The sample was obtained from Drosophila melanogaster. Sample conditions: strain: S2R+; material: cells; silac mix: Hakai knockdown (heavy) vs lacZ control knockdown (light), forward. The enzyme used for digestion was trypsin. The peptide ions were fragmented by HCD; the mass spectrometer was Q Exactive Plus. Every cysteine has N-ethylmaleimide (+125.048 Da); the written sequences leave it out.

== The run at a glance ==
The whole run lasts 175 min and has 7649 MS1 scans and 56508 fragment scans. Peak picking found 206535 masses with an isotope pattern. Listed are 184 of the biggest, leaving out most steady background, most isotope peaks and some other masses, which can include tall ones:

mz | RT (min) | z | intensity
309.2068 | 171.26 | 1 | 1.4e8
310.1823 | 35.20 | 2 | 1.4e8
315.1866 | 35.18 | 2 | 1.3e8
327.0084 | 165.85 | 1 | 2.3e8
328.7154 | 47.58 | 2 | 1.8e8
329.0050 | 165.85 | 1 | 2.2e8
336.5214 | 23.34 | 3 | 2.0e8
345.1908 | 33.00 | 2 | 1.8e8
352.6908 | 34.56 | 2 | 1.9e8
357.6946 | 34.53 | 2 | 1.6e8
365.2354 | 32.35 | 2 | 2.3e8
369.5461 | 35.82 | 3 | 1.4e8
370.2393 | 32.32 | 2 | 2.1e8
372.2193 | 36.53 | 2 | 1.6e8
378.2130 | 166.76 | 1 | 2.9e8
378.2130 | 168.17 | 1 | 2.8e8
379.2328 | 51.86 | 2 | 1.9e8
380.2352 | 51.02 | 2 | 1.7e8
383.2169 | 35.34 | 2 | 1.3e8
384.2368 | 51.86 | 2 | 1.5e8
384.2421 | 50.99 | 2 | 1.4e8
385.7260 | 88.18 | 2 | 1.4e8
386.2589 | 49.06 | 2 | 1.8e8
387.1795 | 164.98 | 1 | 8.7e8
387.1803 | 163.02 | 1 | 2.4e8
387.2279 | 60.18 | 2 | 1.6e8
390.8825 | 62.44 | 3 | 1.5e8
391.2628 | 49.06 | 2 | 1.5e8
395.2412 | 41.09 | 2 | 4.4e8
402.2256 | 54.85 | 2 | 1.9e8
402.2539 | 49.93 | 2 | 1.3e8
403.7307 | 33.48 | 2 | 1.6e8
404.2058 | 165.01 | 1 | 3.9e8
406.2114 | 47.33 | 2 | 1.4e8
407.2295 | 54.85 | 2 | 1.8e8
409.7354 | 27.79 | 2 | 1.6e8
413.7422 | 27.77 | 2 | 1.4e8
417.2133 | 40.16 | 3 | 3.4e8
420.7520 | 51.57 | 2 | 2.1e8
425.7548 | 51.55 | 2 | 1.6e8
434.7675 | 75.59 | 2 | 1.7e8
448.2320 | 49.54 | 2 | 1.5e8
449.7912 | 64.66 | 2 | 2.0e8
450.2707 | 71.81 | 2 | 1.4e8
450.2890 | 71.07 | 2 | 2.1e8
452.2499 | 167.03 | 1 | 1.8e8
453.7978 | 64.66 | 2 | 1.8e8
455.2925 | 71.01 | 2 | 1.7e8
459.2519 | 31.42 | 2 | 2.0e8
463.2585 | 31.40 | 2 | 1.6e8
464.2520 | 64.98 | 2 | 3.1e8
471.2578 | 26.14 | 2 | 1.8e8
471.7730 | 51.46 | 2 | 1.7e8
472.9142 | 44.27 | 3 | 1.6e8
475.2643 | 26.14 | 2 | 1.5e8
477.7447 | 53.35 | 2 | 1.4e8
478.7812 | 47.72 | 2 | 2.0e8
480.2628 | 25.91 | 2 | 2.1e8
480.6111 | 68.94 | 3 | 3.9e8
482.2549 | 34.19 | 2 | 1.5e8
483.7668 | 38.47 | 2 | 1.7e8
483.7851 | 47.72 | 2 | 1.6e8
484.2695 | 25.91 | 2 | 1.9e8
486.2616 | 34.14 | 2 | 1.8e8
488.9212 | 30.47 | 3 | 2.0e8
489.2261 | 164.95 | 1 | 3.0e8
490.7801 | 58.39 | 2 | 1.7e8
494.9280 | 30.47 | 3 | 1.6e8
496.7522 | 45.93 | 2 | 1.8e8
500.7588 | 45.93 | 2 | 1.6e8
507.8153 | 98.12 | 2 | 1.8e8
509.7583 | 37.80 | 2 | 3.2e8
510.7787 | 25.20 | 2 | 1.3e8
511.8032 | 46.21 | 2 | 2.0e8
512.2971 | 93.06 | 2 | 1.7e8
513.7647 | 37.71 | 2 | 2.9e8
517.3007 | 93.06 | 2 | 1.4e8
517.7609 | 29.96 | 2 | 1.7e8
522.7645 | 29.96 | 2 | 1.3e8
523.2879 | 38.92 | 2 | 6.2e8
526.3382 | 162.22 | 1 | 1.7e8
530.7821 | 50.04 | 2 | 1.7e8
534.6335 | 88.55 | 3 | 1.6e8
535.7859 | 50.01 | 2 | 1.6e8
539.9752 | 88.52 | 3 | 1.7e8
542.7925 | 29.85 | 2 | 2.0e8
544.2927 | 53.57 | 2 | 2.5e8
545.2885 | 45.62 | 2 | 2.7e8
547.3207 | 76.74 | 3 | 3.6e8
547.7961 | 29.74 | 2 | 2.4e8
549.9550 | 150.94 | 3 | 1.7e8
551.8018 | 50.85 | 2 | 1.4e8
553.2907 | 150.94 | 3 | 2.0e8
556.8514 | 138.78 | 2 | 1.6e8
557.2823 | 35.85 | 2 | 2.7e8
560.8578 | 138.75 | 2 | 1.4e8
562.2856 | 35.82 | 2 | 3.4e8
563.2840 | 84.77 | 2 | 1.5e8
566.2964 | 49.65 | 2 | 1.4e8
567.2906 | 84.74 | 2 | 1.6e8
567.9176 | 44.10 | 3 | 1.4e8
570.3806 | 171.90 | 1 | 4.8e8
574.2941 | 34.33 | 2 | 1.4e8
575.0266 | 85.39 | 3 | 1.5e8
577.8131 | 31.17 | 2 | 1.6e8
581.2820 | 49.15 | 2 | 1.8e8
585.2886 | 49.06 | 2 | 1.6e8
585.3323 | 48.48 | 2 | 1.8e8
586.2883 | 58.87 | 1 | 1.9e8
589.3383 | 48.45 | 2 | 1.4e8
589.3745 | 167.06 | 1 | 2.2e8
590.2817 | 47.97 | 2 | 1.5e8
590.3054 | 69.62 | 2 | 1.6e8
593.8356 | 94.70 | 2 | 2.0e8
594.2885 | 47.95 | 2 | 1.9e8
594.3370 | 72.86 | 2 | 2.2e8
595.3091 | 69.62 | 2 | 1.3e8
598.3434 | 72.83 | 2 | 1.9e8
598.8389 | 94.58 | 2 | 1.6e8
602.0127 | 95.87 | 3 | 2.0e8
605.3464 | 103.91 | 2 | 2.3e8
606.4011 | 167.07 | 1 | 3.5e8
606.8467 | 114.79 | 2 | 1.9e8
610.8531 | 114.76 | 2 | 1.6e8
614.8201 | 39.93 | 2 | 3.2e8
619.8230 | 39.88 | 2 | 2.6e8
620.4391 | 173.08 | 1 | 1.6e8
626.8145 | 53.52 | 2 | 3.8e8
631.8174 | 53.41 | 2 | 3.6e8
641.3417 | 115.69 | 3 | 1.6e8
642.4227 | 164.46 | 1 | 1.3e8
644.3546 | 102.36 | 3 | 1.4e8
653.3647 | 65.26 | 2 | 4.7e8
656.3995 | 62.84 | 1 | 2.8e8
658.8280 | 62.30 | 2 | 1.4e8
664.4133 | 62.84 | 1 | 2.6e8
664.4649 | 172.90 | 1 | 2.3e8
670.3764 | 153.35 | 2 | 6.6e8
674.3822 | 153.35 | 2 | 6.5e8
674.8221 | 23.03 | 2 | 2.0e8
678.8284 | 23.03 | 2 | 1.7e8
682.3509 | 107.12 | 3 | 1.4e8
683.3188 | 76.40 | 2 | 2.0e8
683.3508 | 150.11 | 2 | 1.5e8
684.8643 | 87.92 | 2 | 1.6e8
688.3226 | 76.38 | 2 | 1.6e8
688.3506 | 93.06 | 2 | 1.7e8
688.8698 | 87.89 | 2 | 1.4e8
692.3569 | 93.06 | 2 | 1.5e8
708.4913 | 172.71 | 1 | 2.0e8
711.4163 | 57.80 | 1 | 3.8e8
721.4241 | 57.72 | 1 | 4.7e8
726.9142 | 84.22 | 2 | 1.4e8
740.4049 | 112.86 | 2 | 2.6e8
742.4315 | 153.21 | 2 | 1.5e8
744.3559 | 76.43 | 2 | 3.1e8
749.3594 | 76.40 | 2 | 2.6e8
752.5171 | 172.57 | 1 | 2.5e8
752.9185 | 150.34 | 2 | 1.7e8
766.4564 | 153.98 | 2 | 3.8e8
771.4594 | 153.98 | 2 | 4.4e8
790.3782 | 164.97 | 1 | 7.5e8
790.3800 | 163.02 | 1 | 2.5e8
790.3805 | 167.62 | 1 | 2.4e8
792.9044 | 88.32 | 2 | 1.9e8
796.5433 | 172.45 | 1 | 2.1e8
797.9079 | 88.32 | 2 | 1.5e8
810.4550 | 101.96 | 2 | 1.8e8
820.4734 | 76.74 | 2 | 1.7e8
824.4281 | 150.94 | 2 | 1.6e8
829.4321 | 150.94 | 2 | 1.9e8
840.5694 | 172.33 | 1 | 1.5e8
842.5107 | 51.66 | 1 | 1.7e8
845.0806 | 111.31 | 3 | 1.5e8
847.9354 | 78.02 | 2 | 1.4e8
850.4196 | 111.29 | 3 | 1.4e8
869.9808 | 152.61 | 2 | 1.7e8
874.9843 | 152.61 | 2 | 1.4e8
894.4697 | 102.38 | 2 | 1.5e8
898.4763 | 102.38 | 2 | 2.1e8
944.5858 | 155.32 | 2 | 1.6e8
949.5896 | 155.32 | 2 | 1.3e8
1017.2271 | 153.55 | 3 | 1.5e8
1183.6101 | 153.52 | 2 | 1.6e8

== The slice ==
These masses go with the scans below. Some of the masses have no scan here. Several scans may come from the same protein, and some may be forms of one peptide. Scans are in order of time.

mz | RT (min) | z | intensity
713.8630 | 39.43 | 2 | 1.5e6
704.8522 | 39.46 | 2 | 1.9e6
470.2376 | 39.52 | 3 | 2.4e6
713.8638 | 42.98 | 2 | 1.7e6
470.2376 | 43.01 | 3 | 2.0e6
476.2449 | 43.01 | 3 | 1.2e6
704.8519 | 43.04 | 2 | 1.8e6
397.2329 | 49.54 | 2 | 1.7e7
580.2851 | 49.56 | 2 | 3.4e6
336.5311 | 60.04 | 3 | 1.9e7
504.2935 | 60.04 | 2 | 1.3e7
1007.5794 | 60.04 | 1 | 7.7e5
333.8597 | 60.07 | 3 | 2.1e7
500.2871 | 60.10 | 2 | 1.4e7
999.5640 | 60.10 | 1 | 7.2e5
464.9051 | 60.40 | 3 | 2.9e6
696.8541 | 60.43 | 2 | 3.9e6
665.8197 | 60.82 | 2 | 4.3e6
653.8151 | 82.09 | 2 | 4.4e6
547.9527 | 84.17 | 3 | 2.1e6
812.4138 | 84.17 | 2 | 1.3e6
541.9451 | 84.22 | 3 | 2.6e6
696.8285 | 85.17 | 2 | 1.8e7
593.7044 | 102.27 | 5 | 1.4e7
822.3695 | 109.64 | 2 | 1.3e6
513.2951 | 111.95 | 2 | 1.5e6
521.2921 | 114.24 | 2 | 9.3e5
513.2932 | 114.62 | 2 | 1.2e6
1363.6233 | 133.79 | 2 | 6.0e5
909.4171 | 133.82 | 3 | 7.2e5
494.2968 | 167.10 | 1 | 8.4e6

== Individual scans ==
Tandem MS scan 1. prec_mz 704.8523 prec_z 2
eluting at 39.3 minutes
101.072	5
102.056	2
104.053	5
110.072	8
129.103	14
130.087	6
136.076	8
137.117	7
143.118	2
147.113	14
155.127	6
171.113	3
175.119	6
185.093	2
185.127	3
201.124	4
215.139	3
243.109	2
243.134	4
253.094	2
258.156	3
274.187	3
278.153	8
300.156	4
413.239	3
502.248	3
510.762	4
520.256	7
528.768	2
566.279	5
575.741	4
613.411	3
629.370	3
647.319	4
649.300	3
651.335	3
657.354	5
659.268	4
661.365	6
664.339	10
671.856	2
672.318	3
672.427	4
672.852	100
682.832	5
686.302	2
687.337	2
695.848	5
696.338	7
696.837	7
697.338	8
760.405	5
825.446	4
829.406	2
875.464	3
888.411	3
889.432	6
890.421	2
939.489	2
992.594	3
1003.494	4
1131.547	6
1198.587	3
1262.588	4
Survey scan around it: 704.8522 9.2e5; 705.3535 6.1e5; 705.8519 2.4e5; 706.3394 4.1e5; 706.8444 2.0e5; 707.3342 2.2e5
Peak identities: 147.113 is y1, 278.153 is y2, 520.256 is y4, 649.300 is y5, 875.464 is y7, 258.156 is b2, 647.319 is b5, 760.405 is b6, 1003.494 is b8, 502.248 is b8++, 1131.547 is b9, 566.279 is b9++, 1262.588 is b10, 129.103 is y1-H2O, 130.087 is y1-NH3, 825.446 is b7-CH4SO, 939.489 is b8-CH4SO, 1198.587 is b10-CH4SO, 672.852 is prec-CH4SO++, 695.848 is prec-H2O++, 696.338 is prec-NH3++, 101.072 is Q immonium, 102.056 is E immonium, 104.053 is M immonium, 696.837 is prec-NH3++ iso1, 697.338 is prec-NH3++ iso2
Proposed peptides:
  TRM(+15.99)ELLENQMK (prob. 0.99)
Protein: ATP-binding cassette sub-family F member 2 (Dmel\CG9281, Q9VXR5)

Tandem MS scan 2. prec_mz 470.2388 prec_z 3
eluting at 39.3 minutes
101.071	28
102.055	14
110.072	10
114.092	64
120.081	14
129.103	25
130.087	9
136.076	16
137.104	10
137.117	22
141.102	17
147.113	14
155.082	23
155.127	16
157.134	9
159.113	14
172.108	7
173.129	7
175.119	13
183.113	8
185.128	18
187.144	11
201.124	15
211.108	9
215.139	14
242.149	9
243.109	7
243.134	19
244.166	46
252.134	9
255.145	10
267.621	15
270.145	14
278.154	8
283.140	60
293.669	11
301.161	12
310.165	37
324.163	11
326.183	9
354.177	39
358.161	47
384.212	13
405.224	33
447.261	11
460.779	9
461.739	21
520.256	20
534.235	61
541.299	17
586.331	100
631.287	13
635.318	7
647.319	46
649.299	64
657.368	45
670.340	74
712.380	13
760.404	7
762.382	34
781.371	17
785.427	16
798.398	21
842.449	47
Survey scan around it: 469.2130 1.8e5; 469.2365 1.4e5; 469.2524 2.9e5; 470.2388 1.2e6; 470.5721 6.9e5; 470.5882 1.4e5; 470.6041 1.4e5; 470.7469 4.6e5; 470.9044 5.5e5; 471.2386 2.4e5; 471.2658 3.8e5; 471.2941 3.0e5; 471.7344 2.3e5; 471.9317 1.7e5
Same neutral mass as scan 1, in a different charge state and at about the same time. The peaks in common include that scan's b5, b6, y1, y2, y4 and y5.
Peak identities: 147.113 is y1, 278.154 is y2, 520.256 is y4, 649.299 is y5, 762.382 is y6, 534.235 is b4, 267.621 is b4++, 647.319 is b5, 324.163 is b5++, 760.404 is b6, 129.103 is y1-H2O, 130.087 is y1-NH3, 631.287 is y5-H2O, 101.071 is Q immonium, 102.055 is E immonium
Proposed peptides:
  TRM(+15.99)ELLENQMK (prob. 0.99)
Protein: ATP-binding cassette sub-family F member 2 (Dmel\CG9281, Q9VXR5)

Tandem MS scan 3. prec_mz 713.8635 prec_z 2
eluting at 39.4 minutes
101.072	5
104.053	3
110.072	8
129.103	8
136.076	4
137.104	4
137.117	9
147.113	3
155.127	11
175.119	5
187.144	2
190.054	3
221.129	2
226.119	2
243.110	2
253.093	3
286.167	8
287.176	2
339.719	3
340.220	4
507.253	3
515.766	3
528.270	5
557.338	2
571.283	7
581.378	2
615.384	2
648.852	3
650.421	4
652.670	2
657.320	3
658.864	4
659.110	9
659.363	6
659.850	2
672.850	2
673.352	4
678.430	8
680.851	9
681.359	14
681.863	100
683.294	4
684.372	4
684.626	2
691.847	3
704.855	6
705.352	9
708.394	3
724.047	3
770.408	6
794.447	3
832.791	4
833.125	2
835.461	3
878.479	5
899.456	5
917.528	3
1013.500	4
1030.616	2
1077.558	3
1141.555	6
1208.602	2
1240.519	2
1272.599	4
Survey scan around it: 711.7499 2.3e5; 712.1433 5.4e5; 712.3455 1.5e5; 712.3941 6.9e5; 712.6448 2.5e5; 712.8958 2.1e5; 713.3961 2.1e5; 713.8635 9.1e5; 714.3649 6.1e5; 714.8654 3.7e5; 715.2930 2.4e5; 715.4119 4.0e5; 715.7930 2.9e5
Peak identities: 155.127 is y1, 286.167 is y2, 528.270 is y4, 657.320 is b5, 770.408 is b6, 899.456 is b7, 1013.500 is b8, 507.253 is b8++, 1141.555 is b9, 571.283 is b9++, 1272.599 is b10, 137.117 is y1-H2O, 835.461 is b7-CH4SO, 1077.558 is b9-CH4SO, 1208.602 is b10-CH4SO, 681.863 is prec-CH4SO++, 704.855 is prec-H2O++, 705.352 is prec-NH3++, 101.072 is Q immonium, 104.053 is M immonium
Proposed peptides:
  TR(+10.01)M(+15.99)ELLENQMK(+8.01) (prob. 0.99)
Protein: ATP-binding cassette sub-family F member 2 (Dmel\CG9281, Q9VXR5)

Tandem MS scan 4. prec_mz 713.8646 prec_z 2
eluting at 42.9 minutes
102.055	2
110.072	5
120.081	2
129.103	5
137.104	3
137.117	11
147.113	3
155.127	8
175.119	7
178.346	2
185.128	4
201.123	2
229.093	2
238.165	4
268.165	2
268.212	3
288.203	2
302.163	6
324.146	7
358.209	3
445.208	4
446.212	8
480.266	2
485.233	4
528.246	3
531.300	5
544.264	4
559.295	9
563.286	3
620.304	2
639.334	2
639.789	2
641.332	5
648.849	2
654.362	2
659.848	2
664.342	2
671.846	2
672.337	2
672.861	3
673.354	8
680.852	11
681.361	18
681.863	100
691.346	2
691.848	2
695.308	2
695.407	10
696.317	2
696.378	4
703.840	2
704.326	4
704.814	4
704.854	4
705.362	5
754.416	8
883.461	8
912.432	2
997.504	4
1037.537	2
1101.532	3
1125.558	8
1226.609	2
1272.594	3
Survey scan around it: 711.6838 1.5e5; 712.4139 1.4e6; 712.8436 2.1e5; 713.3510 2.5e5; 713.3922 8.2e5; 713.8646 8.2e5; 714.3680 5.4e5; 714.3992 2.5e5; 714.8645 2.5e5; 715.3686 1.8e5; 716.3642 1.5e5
Peak identities: 155.127 is y1, 302.163 is y2, 544.264 is y4, 268.165 is b2, 528.246 is b4, 641.332 is b5, 754.416 is b6, 883.461 is b7, 997.504 is b8, 1125.558 is b9, 563.286 is b9++, 1272.594 is b10, 137.117 is y1-H2O, 238.165 is y2-CH4SO, 480.266 is y4-CH4SO, 681.863 is prec-CH4SO++, 704.854 is prec-H2O++, 102.055 is E immonium, 705.362 is prec-H2O++ iso1
Proposed peptides:
  TR(+10.01)MELLENQM(+15.99)K(+8.01) (prob. 0.99)
Protein: ATP-binding cassette sub-family F member 2 (Dmel\CG9281, Q9VXR5)

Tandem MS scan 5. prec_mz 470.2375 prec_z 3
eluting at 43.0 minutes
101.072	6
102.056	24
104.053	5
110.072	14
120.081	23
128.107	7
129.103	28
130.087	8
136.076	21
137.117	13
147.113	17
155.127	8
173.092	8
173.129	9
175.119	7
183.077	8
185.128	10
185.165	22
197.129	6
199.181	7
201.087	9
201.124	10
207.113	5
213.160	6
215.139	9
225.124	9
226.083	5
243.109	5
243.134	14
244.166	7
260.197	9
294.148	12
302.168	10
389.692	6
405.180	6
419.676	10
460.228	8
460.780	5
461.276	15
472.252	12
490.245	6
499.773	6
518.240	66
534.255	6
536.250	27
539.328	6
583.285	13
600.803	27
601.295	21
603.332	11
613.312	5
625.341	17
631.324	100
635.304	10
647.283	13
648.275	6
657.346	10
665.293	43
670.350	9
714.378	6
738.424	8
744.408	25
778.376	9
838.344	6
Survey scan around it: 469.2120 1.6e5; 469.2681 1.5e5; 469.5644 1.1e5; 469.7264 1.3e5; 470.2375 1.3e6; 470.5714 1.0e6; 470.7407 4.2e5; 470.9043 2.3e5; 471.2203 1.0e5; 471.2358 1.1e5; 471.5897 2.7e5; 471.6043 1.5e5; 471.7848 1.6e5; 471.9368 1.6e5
Peak identities: 147.113 is y1, 294.148 is y2, 536.250 is y4, 665.293 is y5, 778.376 is y6, 389.692 is y6++, 518.240 is b4, 631.324 is b5, 744.408 is b6, 129.103 is y1-H2O, 130.087 is y1-NH3, 405.180 is y3-NH3, 472.252 is y4-CH4SO, 601.295 is y5-CH4SO, 647.283 is y5-H2O, 714.378 is y6-CH4SO, 613.312 is b5-H2O, 490.245 is a4, 603.332 is a5, 101.072 is Q immonium, 102.056 is E immonium, 104.053 is M immonium
Proposed peptides:
  TRMELLENQM(+15.99)K (prob. 0.99)
Protein: ATP-binding cassette sub-family F member 2 (Dmel\CG9281, Q9VXR5)

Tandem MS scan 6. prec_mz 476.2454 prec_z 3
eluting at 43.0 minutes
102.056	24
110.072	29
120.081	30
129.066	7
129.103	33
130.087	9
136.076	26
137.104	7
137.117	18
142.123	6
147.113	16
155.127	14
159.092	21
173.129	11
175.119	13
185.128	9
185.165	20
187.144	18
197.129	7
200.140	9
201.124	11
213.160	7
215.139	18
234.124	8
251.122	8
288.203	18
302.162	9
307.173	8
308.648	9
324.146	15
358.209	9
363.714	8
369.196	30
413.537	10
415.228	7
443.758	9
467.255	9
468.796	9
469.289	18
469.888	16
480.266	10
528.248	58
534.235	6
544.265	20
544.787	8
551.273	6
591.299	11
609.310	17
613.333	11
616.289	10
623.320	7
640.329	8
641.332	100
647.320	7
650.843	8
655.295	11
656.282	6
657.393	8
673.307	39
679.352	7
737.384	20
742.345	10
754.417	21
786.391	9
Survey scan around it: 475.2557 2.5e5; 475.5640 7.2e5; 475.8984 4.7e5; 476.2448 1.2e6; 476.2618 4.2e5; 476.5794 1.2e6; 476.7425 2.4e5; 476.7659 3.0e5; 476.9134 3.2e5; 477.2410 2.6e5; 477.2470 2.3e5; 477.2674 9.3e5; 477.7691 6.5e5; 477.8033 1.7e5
Same neutral mass as scan 4, at another charge and at about the same time. Recurring here: scan 4's b4, b5, b6, y1, y2 and y4.
Peak identities: 155.127 is y1, 302.162 is y2, 544.265 is y4, 673.307 is y5, 786.391 is y6, 528.248 is b4, 641.332 is b5, 754.417 is b6, 137.117 is y1-H2O, 480.266 is y4-CH4SO, 609.310 is y5-CH4SO, 655.295 is y5-H2O, 656.282 is y5-NH3, 623.320 is b5-H2O, 737.384 is b6-NH3, 369.196 is b6-NH3++, 102.056 is E immonium
Proposed peptides:
  TR(+10.01)MELLENQM(+15.99)K(+8.01) (prob. 0.99)
Protein: ATP-binding cassette sub-family F member 2 (Dmel\CG9281, Q9VXR5)

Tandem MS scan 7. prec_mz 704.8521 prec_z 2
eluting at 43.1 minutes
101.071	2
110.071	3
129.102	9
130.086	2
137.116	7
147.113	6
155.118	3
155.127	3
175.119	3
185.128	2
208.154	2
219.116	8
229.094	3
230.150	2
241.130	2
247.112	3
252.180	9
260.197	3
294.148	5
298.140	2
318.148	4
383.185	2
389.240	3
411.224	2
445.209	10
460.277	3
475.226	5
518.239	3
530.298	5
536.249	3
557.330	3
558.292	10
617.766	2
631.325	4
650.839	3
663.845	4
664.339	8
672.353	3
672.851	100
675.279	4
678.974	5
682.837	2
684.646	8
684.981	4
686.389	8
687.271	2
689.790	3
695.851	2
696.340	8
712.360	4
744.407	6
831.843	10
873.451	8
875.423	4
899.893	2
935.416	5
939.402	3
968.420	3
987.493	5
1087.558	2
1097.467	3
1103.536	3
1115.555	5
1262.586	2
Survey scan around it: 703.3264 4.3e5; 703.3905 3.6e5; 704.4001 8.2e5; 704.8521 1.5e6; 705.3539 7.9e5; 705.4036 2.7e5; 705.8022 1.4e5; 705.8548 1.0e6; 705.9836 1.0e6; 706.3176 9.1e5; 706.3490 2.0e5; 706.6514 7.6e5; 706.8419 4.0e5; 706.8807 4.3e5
The same neutral mass as scan 5, at another charge and at about the same time. The peaks in common include scan 5's b4, b5, b6, y1, y2 and y4.
Peak identities: 147.113 is y1, 294.148 is y2, 536.249 is y4, 518.239 is b4, 631.325 is b5, 744.407 is b6, 873.451 is b7, 987.493 is b8, 1115.555 is b9, 1262.586 is b10, 129.102 is y1-H2O, 130.086 is y1-NH3, 230.150 is y2-CH4SO, 241.130 is b2-NH3, 1087.558 is a9, 672.851 is prec-CH4SO++, 695.851 is prec-H2O++, 696.340 is prec-NH3++, 101.071 is Q immonium
Proposed peptides:
  TRMELLENQM(+15.99)K (prob. 0.99)
Protein: ATP-binding cassette sub-family F member 2 (Dmel\CG9281, Q9VXR5)

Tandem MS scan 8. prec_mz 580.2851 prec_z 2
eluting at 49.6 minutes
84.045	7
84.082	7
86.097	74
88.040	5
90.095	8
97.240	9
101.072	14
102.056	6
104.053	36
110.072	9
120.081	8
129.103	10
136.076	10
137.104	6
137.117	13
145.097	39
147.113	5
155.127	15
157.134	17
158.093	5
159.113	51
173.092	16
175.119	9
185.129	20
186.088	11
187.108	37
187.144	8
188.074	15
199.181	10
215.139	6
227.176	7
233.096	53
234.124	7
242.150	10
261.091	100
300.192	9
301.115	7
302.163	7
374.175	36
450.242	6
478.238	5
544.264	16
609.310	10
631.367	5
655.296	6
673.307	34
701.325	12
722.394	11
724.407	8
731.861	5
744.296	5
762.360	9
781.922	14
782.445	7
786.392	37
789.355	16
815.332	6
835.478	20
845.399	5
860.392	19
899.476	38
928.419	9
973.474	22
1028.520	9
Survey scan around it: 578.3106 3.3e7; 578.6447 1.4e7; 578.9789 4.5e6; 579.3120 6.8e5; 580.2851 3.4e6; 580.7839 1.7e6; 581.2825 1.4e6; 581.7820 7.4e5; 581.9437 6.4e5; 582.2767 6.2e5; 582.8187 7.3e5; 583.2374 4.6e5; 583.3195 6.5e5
Compared with scan 6, the neutral mass is about 267.16 Da lighter. Shared peaks include scan 6's y1, y2, y4, y5 and y6. Moved by the same mass: scan 6's b4 to 261.091 (b2 here), b5 to 374.175 (b3 here).
Peak identities: 155.127 is y1, 302.163 is y2, 544.264 is y4, 673.307 is y5, 786.392 is y6, 899.476 is y7, 450.242 is y7++, 1028.520 is y8, 261.091 is b2, 374.175 is b3, 137.117 is y1-H2O, 609.310 is y5-CH4SO, 655.296 is y5-H2O, 722.394 is y6-CH4SO, 835.478 is y7-CH4SO, 233.096 is a2, 199.181 is internal LL-CO, 227.176 is internal LL, 84.045 is E-H2O immonium, 86.097 is L/I immonium, 101.072 is Q immonium, 102.056 is E immonium, 104.053 is M immonium
Proposed peptides:
  MELLENQM(+15.99)K(+8.01) (prob. 0.99)
Protein: ATP-binding cassette sub-family F member 2 (Dmel\CG9281, Q9VXR5)

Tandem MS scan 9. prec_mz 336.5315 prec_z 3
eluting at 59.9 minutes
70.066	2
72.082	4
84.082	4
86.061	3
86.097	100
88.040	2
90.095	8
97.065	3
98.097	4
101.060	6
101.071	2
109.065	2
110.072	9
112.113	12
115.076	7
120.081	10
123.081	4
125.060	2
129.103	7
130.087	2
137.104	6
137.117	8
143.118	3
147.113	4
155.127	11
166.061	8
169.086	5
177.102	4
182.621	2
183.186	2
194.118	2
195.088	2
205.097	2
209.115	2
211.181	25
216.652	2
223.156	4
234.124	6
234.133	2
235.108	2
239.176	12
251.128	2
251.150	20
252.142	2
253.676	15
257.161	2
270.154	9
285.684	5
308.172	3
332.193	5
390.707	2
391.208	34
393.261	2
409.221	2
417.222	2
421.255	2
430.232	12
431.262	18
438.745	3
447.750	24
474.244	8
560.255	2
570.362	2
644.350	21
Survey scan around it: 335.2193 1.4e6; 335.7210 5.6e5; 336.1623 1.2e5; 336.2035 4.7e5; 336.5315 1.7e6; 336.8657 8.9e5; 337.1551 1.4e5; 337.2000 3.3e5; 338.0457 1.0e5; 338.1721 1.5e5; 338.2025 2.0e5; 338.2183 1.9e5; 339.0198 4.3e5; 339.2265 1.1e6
Peak identities: 155.127 is y1, 270.154 is y2, 417.222 is y3, 209.115 is y3++, 474.244 is y4, 644.350 is y6, 391.208 is y7++, 447.750 is y8++, 182.621 is b3++, 421.255 is b4, 137.117 is y1-H2O, 252.142 is y2-H2O, 438.745 is y8-H2O++, 393.261 is a4, 177.102 is internal GF-CO, 195.088 is internal HG, 205.097 is internal GF, 223.156 is internal LH-CO, 251.150 is internal LH, 308.172 is internal LHG, 86.097 is L/I immonium, 88.040 is D immonium, 110.072 is H immonium, 120.081 is F immonium
Proposed peptides:
  ILHGLGFDK(+8.01) (prob. 0.99)
Protein: ATP-binding cassette sub-family F member 2 (Dmel\CG9281, Q9VXR5)

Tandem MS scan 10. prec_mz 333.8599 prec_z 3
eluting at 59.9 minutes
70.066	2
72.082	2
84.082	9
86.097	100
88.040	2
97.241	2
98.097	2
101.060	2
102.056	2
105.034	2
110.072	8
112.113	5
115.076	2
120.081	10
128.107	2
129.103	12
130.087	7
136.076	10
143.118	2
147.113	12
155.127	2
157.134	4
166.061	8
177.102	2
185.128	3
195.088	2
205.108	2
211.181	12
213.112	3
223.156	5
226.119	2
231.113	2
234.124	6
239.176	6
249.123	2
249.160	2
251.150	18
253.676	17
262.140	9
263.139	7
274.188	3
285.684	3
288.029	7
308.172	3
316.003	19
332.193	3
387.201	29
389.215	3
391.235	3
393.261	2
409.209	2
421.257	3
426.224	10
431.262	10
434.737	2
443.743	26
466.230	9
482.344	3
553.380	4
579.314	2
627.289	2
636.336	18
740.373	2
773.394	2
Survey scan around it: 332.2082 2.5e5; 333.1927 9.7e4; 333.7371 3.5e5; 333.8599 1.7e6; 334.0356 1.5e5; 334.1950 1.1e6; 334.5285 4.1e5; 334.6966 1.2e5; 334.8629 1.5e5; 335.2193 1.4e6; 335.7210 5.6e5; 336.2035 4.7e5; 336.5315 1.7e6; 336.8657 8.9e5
Compared with scan 9, the neutral mass is about 8.01 Da lighter. The peaks in common include that scan's b4. Moved by the same mass, divided by the ion's charge: that scan's y1 to 147.113, y2 to 262.140, y3 to 409.209, y3++ to 205.108, y4 to 466.230.
Peak identities: 147.113 is y1, 262.140 is y2, 409.209 is y3, 205.108 is y3++, 466.230 is y4, 579.314 is y5, 636.336 is y6, 773.394 is y7, 387.201 is y7++, 443.743 is y8++, 421.257 is b4, 129.103 is y1-H2O, 130.087 is y1-NH3, 434.737 is y8-H2O++, 393.261 is a4, 195.088 is internal HG, 223.156 is internal LH-CO, 251.150 is internal LH, 308.172 is internal LHG, 84.082 is K-NH3 immonium, 86.097 is L/I immonium, 88.040 is D immonium, 110.072 is H immonium, 120.081 is F immonium
Proposed peptides:
  ILHGLGFDK (prob. 0.99)
Protein: ATP-binding cassette sub-family F member 2 (Dmel\CG9281, Q9VXR5)

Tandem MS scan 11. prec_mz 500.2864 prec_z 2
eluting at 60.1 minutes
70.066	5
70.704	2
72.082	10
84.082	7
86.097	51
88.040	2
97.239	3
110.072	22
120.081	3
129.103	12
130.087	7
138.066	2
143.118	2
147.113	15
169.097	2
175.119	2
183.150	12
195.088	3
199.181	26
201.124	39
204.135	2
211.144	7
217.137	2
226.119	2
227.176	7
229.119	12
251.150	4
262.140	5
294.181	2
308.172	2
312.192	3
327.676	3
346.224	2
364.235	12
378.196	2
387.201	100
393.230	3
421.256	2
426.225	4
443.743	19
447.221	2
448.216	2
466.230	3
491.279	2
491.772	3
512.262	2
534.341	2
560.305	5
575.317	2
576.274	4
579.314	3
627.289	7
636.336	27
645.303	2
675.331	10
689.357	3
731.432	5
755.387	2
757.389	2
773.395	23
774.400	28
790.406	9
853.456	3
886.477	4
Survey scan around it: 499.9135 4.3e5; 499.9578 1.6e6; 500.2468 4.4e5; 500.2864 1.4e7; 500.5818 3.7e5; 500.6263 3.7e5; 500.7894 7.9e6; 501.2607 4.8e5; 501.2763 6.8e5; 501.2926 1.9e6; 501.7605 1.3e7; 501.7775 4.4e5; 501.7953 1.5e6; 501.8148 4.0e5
The same neutral mass as scan 10, at another charge and at about the same time. The peaks in common include that scan's y1, y2, y4, y5, y6, y7, y7++ and y8++.
Peak identities: 147.113 is y1, 262.140 is y2, 466.230 is y4, 579.314 is y5, 636.336 is y6, 773.395 is y7, 387.201 is y7++, 886.477 is y8, 443.743 is y8++, 227.176 is b2, 364.235 is b3, 421.256 is b4, 534.341 is b5, 853.456 is b8, 129.103 is y1-H2O, 130.087 is y1-NH3, 448.216 is y4-H2O, 755.387 is y7-H2O, 378.196 is y7-H2O++, 346.224 is b3-H2O, 199.181 is a2, 491.279 is prec-H2O++, 491.772 is prec-NH3++, 195.088 is internal HG, 251.150 is internal LH, 308.172 is internal LHG, 84.082 is K-NH3 immonium, 86.097 is L/I immonium, 88.040 is D immonium, 110.072 is H immonium, 120.081 is F immonium
Proposed peptides:
  ILHGLGFDK (prob. 0.99)
Protein: ATP-binding cassette sub-family F member 2 (Dmel\CG9281, Q9VXR5)

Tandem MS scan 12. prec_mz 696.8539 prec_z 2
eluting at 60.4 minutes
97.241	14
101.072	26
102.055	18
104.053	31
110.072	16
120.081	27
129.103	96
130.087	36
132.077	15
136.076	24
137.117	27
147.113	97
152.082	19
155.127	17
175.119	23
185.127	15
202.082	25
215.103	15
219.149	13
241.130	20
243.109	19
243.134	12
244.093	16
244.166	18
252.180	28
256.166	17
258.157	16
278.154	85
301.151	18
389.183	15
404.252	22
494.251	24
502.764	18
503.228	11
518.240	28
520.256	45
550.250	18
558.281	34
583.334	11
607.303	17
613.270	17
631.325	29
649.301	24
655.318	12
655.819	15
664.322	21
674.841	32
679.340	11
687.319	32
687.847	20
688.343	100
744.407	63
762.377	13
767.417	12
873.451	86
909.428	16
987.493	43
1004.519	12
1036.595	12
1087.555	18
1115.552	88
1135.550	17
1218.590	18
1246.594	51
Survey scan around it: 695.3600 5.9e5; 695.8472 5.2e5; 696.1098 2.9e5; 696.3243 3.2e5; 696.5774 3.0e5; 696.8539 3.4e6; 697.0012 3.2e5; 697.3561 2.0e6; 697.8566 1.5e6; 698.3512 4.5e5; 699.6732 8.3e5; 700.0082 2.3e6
Against scan 7, this peptide measures about 16.00 Da lighter. The peaks in common include scan 7's b4, b5, b6, b7, b8, b9 and y1. Moved by the same mass: scan 7's b10 to 1246.594, y2 to 278.154, y4 to 520.256.
Peak identities: 147.113 is y1, 278.154 is y2, 520.256 is y4, 649.301 is y5, 762.377 is y6, 1004.519 is y8, 502.764 is y8++, 1135.550 is y9, 258.157 is b2, 518.240 is b4, 631.325 is b5, 744.407 is b6, 873.451 is b7, 987.493 is b8, 494.251 is b8++, 1115.552 is b9, 558.281 is b9++, 1246.594 is b10, 129.103 is y1-H2O, 130.087 is y1-NH3, 389.183 is y3-NH3, 503.228 is y4-NH3, 241.130 is b2-NH3, 1087.555 is a9, 687.847 is prec-H2O++, 688.343 is prec-NH3++, 243.109 is internal NQ, 243.134 is internal EL, 244.093 is internal EN, 101.072 is Q immonium, 102.055 is E immonium, 104.053 is M immonium
Proposed peptides:
  TRMELLENQMK (prob. 0.99)
Protein: ATP-binding cassette sub-family F member 2 (Dmel\CG9281, Q9VXR5)

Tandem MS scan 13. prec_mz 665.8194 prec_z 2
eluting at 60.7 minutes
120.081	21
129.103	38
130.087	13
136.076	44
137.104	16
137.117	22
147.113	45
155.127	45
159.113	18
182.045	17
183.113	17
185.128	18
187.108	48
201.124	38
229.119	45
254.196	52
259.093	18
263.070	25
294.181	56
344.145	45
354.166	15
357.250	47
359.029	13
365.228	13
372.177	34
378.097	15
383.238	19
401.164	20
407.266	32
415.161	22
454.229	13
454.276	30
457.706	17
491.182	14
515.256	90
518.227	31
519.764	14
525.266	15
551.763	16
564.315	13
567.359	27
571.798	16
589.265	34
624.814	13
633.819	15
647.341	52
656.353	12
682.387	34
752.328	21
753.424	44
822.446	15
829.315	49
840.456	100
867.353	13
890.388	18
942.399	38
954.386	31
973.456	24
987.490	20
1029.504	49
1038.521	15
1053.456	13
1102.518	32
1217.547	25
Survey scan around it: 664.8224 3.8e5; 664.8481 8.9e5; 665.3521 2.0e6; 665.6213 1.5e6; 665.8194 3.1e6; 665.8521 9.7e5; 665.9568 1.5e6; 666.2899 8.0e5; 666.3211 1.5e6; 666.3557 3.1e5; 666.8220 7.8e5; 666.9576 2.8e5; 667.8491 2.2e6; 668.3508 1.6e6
Peak identities: 155.127 is y1, 254.196 is y2, 383.238 is y3, 454.276 is y4, 567.359 is y5, 682.387 is y6, 753.424 is y7, 840.456 is y8, 987.490 is y9, 1102.518 is y10, 551.763 is y10++, 1217.547 is y11, 229.119 is b2, 344.145 is b3, 491.182 is b4, 137.117 is y1-H2O, 365.228 is y3-H2O, 822.446 is y8-H2O, 1038.521 is y10-CH4SO, 519.764 is y10-CH4SO++, 201.124 is a2, 633.819 is prec-CH4SO++, 378.097 is internal DDM(+15.99)
Proposed peptides:
  LDDM(+15.99)SADLAEVK(+8.01) (prob. 0.99)
Protein: ATP-binding cassette sub-family F member 2 (Dmel\CG9281, Q9VXR5)

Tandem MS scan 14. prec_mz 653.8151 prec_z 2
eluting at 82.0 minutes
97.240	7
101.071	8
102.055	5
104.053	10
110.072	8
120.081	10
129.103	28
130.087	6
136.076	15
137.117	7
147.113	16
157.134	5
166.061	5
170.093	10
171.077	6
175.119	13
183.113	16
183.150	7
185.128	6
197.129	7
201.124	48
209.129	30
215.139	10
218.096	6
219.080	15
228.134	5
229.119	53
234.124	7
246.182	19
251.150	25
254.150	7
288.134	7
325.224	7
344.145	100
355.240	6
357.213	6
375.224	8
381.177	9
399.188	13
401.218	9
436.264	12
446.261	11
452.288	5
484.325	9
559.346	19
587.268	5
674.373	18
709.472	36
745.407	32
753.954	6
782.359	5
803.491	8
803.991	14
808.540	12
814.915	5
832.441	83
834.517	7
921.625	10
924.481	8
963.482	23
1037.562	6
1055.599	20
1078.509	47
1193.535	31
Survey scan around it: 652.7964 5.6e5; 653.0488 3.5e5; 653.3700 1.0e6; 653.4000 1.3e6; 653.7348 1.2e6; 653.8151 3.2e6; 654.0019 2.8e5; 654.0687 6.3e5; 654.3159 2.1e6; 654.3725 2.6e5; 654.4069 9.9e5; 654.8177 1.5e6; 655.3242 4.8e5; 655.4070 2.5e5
Relative to scan 13, this peptide measures about 24.01 Da lighter. The peaks in common include that scan's b2 and b3. Shifted by that mass: that scan's y9 to 963.482, y10 to 1078.509, y11 to 1193.535.
Peak identities: 147.113 is y1, 246.182 is y2, 375.224 is y3, 446.261 is y4, 559.346 is y5, 674.373 is y6, 745.407 is y7, 832.441 is y8, 963.482 is y9, 1078.509 is y10, 1193.535 is y11, 229.119 is b2, 344.145 is b3, 129.103 is y1-H2O, 130.087 is y1-NH3, 357.213 is y3-H2O, 201.124 is a2, 157.134 is internal LA-CO, 185.128 is internal LA, 219.080 is internal MS, 102.055 is E immonium, 104.053 is M immonium
Proposed peptides:
  LDDMSADLAEVK (prob. 0.99)
Protein: ATP-binding cassette sub-family F member 2 (Dmel\CG9281, Q9VXR5)

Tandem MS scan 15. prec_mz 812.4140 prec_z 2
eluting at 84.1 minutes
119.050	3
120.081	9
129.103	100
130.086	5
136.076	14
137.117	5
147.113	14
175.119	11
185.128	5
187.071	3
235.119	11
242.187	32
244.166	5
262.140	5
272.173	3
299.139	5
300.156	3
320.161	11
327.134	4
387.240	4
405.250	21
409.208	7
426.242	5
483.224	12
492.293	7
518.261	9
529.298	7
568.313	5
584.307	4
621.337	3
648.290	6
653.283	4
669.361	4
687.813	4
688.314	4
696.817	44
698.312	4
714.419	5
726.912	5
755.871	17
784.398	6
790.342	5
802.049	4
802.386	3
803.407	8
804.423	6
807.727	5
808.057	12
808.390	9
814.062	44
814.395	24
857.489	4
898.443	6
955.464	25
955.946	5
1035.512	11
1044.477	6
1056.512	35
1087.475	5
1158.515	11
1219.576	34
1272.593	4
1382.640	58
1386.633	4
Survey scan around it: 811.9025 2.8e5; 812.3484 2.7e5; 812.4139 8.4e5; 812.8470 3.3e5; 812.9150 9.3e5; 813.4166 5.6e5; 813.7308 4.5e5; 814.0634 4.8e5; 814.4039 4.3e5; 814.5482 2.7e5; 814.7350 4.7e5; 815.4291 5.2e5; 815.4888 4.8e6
Peak identities: 175.119 is y1, 492.293 is y4, 621.337 is y5, 784.398 is y6, 898.443 is y7, 955.464 is y8, 1056.512 is y9, 1219.576 is y10, 1382.640 is y11, 755.871 is y12++, 242.187 is b2, 405.250 is b3, 568.313 is b4, 669.361 is b5, 387.240 is b3-H2O, 803.407 is prec-H2O++, 120.081 is F immonium, 136.076 is Y immonium
Proposed peptides:
  LKYYTGNYEAFVR (prob. 0.99)
Protein: ATP-binding cassette sub-family F member 2 (Dmel\CG9281, Q9VXR5)

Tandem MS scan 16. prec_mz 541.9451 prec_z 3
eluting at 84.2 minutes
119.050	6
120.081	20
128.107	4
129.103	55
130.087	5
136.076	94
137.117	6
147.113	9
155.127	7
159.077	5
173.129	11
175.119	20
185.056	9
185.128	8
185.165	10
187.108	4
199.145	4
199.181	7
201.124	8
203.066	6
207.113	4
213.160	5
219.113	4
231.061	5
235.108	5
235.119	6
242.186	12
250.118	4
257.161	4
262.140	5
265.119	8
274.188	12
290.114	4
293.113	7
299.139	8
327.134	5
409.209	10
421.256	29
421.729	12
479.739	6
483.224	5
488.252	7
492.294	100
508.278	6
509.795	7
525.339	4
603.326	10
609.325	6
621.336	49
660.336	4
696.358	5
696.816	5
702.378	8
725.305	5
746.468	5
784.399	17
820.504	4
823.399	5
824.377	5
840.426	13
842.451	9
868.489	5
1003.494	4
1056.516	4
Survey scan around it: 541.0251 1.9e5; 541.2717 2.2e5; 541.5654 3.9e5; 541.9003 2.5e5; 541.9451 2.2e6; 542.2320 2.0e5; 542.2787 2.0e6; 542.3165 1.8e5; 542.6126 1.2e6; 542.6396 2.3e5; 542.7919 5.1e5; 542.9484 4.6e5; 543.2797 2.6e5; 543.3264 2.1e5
The same neutral mass as scan 15, in a different charge state and at about the same time. The peaks in common include scan 15's b2, y1, y4, y5, y6 and y9.
Peak identities: 175.119 is y1, 274.188 is y2, 421.256 is y3, 492.294 is y4, 621.336 is y5, 784.399 is y6, 1056.516 is y9, 242.186 is b2, 840.426 is b7, 1003.494 is b8, 257.161 is y2-NH3, 603.326 is y5-H2O, 823.399 is b7-NH3, 159.077 is internal TG, 219.113 is internal AF, 265.119 is internal YT, 293.113 is internal YE, 299.139 is internal YY-CO, 327.134 is internal YY, 120.081 is F immonium, 136.076 is Y immonium
Proposed peptides:
  LKYYTGNYEAFVR (prob. 0.99)
Protein: ATP-binding cassette sub-family F member 2 (Dmel\CG9281, Q9VXR5)

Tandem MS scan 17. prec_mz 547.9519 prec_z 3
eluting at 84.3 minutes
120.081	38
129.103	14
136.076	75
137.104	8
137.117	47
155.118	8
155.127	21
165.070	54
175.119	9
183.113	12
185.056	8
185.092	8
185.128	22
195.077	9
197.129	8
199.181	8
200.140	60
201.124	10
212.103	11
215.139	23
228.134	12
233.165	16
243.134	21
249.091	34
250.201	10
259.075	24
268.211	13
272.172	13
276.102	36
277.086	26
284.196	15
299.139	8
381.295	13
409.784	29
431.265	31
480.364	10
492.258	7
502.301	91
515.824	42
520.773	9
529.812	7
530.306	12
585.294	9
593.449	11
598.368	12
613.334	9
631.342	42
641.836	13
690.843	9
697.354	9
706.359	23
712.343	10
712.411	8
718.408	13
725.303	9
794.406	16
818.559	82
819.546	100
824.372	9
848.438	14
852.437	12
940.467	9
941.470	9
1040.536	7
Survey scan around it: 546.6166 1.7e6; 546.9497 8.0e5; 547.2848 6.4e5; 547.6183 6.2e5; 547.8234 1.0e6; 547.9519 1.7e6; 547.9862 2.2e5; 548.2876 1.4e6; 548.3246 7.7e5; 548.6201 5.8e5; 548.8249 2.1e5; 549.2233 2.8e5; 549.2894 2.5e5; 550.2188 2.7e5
Peak identities: 185.128 is y1, 284.196 is y2, 431.265 is y3, 502.301 is y4, 631.342 is y5, 794.406 is y6, 250.201 is b2, 848.438 is b7, 613.334 is y5-H2O, 120.081 is F immonium, 136.076 is Y immonium
Proposed peptides:
  LK(+8.01)YYTGNYEAFVR(+10.01) (prob. 0.99)
Protein: ATP-binding cassette sub-family F member 2 (Dmel\CG9281, Q9VXR5)

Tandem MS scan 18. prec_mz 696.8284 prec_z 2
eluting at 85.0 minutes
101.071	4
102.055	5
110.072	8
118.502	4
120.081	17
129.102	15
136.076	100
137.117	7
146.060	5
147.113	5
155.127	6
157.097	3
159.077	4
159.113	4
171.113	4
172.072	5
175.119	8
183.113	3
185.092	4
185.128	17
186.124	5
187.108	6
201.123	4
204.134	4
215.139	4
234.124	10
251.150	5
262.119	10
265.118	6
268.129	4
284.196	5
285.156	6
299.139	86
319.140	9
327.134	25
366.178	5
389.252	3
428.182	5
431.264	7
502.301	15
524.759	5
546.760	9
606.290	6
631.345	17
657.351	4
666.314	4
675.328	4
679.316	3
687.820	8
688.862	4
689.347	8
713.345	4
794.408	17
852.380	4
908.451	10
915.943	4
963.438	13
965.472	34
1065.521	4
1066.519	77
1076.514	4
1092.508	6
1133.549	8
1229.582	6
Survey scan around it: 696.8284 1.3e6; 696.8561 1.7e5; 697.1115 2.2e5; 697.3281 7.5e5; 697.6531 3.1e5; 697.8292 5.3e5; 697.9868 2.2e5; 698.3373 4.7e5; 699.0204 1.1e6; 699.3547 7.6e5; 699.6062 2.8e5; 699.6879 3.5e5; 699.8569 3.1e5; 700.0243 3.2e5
Relative to scan 17, the neutral mass is about 249.19 Da lighter. The peaks in common include that scan's y1, y2, y3, y4, y5 and y6.
Peak identities: 185.128 is y1, 284.196 is y2, 431.264 is y3, 502.301 is y4, 631.345 is y5, 794.408 is y6, 908.451 is y7, 965.472 is y8, 1066.519 is y9, 1229.582 is y10, 327.134 is b2, 428.182 is b3, 524.759 is y9-H2O++, 606.290 is y10-H2O++, 299.139 is a2, 687.820 is prec-H2O++, 159.077 is internal TG, 172.072 is internal GN, 265.118 is internal YT, 102.055 is E immonium, 120.081 is F immonium, 136.076 is Y immonium
Proposed peptides:
  YYTGNYEAFVR(+10.01) (prob. 0.99)
Protein: ATP-binding cassette sub-family F member 2 (Dmel\CG9281, Q9VXR5)

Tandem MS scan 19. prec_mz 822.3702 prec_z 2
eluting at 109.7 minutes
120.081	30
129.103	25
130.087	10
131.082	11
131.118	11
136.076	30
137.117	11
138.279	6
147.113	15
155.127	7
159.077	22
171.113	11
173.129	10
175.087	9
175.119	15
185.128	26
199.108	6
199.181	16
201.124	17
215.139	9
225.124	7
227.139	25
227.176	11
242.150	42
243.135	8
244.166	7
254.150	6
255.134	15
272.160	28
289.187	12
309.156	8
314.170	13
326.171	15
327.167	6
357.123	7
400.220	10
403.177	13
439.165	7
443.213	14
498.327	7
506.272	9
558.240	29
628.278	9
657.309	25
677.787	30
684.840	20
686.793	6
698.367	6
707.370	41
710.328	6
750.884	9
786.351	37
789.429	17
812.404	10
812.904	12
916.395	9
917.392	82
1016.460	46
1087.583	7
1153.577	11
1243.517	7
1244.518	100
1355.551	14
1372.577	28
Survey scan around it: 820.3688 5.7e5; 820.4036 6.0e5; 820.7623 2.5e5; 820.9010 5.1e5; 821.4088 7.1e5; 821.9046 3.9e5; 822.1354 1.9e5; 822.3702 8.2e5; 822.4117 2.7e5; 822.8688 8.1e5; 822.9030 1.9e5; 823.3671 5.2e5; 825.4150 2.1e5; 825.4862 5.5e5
Peak identities: 185.128 is y1, 314.170 is y2, 443.213 is y3, 558.240 is y4, 657.309 is y5, 786.351 is y6, 917.392 is y7, 1016.460 is y8, 1244.518 is y9, 1372.577 is y10, 686.793 is y10++, 159.077 is b2, 272.160 is b3, 400.220 is b4, 628.278 is b5, 1355.551 is y10-NH3, 677.787 is y10-H2O++, 254.150 is b3-H2O, 131.082 is a2, 244.166 is a3, 242.150 is internal LQ, 357.123 is internal QC
Proposed peptides:
  SALQCVMEVDEER(+10.01) (prob. 0.99)
Protein: ATP-binding cassette sub-family F member 2 (Dmel\CG9281, Q9VXR5)

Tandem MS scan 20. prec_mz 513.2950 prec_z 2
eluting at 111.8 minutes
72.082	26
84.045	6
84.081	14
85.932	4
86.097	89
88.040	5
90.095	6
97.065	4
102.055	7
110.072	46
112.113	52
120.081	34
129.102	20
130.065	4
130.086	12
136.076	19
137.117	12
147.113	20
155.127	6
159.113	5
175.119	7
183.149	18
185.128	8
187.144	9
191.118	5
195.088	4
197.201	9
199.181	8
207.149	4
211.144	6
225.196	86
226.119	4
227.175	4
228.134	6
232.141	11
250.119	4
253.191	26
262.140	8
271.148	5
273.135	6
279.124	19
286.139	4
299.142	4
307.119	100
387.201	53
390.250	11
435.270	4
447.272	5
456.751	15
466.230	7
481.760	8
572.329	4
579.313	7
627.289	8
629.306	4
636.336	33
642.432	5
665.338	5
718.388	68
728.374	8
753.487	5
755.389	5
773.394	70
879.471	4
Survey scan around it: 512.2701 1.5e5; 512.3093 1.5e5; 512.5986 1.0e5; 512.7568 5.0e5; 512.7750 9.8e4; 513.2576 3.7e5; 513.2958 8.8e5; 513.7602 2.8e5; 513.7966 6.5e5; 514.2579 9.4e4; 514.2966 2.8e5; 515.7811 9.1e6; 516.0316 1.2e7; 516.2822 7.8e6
Peak identities: 147.113 is y1, 262.140 is y2, 466.230 is y4, 579.313 is y5, 636.336 is y6, 773.394 is y7, 387.201 is y7++, 253.191 is b2, 390.250 is b3, 447.272 is b4, 879.471 is b8, 129.102 is y1-H2O, 130.086 is y1-NH3, 755.389 is y7-H2O, 112.113 is a1, 225.196 is a2, 195.088 is internal HG, 228.134 is internal GLG, 84.081 is K-NH3 immonium, 86.097 is L/I immonium, 88.040 is D immonium, 110.072 is H immonium, 120.081 is F immonium
Proposed peptides:
  (+26.02)-ILHGLGFDK (prob. 0.40)
Protein: ATP-binding cassette sub-family F member 2 (Dmel\CG9281, Q9VXR5), if the peptide is right

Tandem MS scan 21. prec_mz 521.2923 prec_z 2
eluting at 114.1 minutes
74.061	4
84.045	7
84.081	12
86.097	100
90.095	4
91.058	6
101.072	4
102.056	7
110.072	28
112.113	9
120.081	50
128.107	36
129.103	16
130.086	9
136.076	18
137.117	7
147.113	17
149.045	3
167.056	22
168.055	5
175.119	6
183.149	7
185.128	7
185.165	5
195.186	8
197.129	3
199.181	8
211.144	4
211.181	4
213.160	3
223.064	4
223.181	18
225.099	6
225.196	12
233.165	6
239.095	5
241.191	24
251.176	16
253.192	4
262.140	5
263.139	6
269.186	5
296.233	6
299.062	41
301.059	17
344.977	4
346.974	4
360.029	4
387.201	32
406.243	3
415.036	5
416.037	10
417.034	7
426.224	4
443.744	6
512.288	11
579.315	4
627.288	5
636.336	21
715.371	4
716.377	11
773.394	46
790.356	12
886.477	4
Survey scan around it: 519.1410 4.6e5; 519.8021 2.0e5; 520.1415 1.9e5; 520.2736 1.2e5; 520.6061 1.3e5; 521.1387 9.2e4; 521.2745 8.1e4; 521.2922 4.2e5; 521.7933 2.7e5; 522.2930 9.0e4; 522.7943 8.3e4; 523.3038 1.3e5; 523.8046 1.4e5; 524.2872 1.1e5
Compared with scan 11, this peptide measures about 42.01 Da heavier. The peaks in common include scan 11's y1, y2, y5, y6, y7, y7++, y8 and y8++. Moved by the same mass: scan 11's b2 to 269.186, b3 to 406.243.
Peak identities: 147.113 is y1, 262.140 is y2, 579.315 is y5, 636.336 is y6, 773.394 is y7, 387.201 is y7++, 886.477 is y8, 443.744 is y8++, 269.186 is b2, 406.243 is b3, 129.103 is y1-H2O, 130.086 is y1-NH3, 251.176 is b2-H2O, 128.107 is a1, 241.191 is a2, 512.288 is prec-H2O++, 84.081 is K-NH3 immonium, 86.097 is L/I immonium, 110.072 is H immonium, 120.081 is F immonium
Proposed peptides:
  (+42.01)-ILHGLGFDK (prob. 0.80)
Protein: ATP-binding cassette sub-family F member 2 (Dmel\CG9281, Q9VXR5), if the peptide is right

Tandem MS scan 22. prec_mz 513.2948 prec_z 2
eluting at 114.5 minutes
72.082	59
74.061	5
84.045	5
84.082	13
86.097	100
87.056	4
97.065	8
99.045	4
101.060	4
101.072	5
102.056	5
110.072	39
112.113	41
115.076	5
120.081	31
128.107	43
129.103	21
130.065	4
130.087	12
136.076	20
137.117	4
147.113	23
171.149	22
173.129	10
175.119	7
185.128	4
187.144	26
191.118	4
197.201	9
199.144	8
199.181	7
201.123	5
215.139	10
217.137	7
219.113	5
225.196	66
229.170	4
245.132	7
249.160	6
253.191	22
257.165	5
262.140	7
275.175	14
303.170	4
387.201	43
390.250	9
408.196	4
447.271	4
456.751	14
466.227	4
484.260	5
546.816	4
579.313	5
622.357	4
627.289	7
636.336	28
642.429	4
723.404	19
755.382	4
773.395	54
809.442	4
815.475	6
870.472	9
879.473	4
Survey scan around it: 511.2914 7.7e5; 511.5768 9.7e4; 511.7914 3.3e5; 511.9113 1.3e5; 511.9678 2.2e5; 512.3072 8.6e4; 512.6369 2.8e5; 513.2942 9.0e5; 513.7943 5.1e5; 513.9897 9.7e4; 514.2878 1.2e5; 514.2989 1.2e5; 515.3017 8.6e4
Peak identities: 147.113 is y1, 262.140 is y2, 466.227 is y4, 579.313 is y5, 636.336 is y6, 773.395 is y7, 387.201 is y7++, 253.191 is b2, 390.250 is b3, 447.271 is b4, 879.473 is b8, 129.103 is y1-H2O, 130.087 is y1-NH3, 755.382 is y7-H2O, 112.113 is a1, 225.196 is a2, 84.082 is K-NH3 immonium, 86.097 is L/I immonium, 110.072 is H immonium, 120.081 is F immonium
Proposed peptides:
  (+26.02)-ILHGLGFDK (prob. 0.40)
Protein: ATP-binding cassette sub-family F member 2 (Dmel\CG9281, Q9VXR5), if the peptide is right

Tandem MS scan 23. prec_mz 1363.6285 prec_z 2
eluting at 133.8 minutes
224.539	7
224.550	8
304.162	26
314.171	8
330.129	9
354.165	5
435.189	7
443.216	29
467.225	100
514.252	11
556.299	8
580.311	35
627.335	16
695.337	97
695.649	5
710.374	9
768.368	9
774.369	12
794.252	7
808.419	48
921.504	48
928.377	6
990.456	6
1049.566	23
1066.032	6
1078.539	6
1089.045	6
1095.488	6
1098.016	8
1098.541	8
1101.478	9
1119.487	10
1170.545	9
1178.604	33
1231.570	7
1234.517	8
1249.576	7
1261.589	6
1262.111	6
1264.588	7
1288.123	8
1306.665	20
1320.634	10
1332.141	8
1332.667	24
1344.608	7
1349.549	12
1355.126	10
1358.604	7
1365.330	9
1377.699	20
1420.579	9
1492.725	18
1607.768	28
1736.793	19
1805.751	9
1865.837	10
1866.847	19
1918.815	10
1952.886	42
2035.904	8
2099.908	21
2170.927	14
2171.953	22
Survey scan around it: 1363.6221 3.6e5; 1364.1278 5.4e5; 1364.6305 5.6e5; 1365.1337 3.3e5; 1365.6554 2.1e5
Peak identities: 304.162 is y2, 467.225 is y3, 580.311 is y4, 695.337 is y5, 808.419 is y6, 921.504 is y7, 1049.566 is y8, 1178.604 is y9, 1306.665 is y10, 1377.699 is y11, 1492.725 is y12, 1607.768 is y13, 1736.793 is y14, 1865.837 is y15, 1952.886 is y16, 2099.908 is y17, 2170.927 is y18, 314.171 is b3, 443.216 is b4, 556.299 is b5, 627.335 is b6, 774.369 is b7, 990.456 is b9, 1119.487 is b10, 1234.517 is b11, 1349.549 is b12, 1420.579 is b13, 1805.751 is b16, 1918.815 is b17, 2035.904 is y17-CH4SO, 710.374 is b7-CH4SO, 1101.478 is b10-H2O, 330.129 is internal AEE, 1866.847 is y15 iso1
Proposed peptides:
  LAEELAM(+15.99)SEEDDAQEQLIDIYER (prob. 0.99)
Protein: ATP-binding cassette sub-family F member 2 (Dmel\CG9281, Q9VXR5)

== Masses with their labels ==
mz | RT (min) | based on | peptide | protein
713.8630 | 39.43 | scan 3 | TR(+10.01)M(+15.99)ELLENQMK(+8.01) | ATP-binding cassette sub-family F member 2 (Q9VXR5)
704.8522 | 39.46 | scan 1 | TRM(+15.99)ELLENQMK | ATP-binding cassette sub-family F member 2 (Q9VXR5)
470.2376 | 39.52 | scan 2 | TRM(+15.99)ELLENQMK | ATP-binding cassette sub-family F member 2 (Q9VXR5)
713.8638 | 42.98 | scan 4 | TR(+10.01)MELLENQM(+15.99)K(+8.01) | ATP-binding cassette sub-family F member 2 (Q9VXR5)
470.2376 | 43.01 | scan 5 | TRMELLENQM(+15.99)K | ATP-binding cassette sub-family F member 2 (Q9VXR5)
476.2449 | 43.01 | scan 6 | TR(+10.01)MELLENQM(+15.99)K(+8.01) | ATP-binding cassette sub-family F member 2 (Q9VXR5)
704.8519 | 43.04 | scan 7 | TRMELLENQM(+15.99)K | ATP-binding cassette sub-family F member 2 (Q9VXR5)
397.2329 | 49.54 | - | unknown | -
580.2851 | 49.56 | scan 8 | MELLENQM(+15.99)K(+8.01) | ATP-binding cassette sub-family F member 2 (Q9VXR5)
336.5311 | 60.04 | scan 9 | ILHGLGFDK(+8.01) | ATP-binding cassette sub-family F member 2 (Q9VXR5)
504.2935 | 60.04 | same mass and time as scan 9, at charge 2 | ILHGLGFDK(+8.01) | ATP-binding cassette sub-family F member 2 (Q9VXR5)
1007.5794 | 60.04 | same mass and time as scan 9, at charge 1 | ILHGLGFDK(+8.01) | ATP-binding cassette sub-family F member 2 (Q9VXR5)
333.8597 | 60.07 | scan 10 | ILHGLGFDK | ATP-binding cassette sub-family F member 2 (Q9VXR5)
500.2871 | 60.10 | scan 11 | ILHGLGFDK | ATP-binding cassette sub-family F member 2 (Q9VXR5)
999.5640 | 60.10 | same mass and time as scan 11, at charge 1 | ILHGLGFDK | ATP-binding cassette sub-family F member 2 (Q9VXR5)
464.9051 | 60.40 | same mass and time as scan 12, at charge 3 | TRMELLENQMK | ATP-binding cassette sub-family F member 2 (Q9VXR5)
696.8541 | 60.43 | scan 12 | TRMELLENQMK | ATP-binding cassette sub-family F member 2 (Q9VXR5)
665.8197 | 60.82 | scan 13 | LDDM(+15.99)SADLAEVK(+8.01) | ATP-binding cassette sub-family F member 2 (Q9VXR5)
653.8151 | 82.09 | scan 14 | LDDMSADLAEVK | ATP-binding cassette sub-family F member 2 (Q9VXR5)
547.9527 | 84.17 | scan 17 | LK(+8.01)YYTGNYEAFVR(+10.01) | ATP-binding cassette sub-family F member 2 (Q9VXR5)
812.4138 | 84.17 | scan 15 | LKYYTGNYEAFVR | ATP-binding cassette sub-family F member 2 (Q9VXR5)
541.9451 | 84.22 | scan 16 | LKYYTGNYEAFVR | ATP-binding cassette sub-family F member 2 (Q9VXR5)
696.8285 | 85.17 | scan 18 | YYTGNYEAFVR(+10.01) | ATP-binding cassette sub-family F member 2 (Q9VXR5)
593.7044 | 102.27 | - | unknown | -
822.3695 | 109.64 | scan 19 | SALQCVMEVDEER(+10.01) | ATP-binding cassette sub-family F member 2 (Q9VXR5)
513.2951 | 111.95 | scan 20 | (+26.02)-ILHGLGFDK (only a guess) | ATP-binding cassette sub-family F member 2 (Q9VXR5), if the peptide is right
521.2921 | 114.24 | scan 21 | (+42.01)-ILHGLGFDK (uncertain) | ATP-binding cassette sub-family F member 2 (Q9VXR5), if the peptide is right
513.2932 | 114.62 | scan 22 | (+26.02)-ILHGLGFDK (only a guess) | ATP-binding cassette sub-family F member 2 (Q9VXR5), if the peptide is right
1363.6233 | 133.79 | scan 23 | LAEELAM(+15.99)SEEDDAQEQLIDIYER | ATP-binding cassette sub-family F member 2 (Q9VXR5)
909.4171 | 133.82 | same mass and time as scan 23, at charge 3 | LAEELAM(+15.99)SEEDDAQEQLIDIYER | ATP-binding cassette sub-family F member 2 (Q9VXR5)
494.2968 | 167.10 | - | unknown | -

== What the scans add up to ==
- Scans 1, 2, 3, 4, 5, 6, 7, 8, 9, 10, 11, 12, 13, 14, 15, 16, 17, 18, 19 and 23: 8 peptides of ATP-binding cassette sub-family F member 2 (Dmel\CG9281, Q9VXR5). These scans cover residues 145-157, 163-197, 201-209 and 293-316 of its 611 residues. Scans 20, 21 and 22 may belong here too.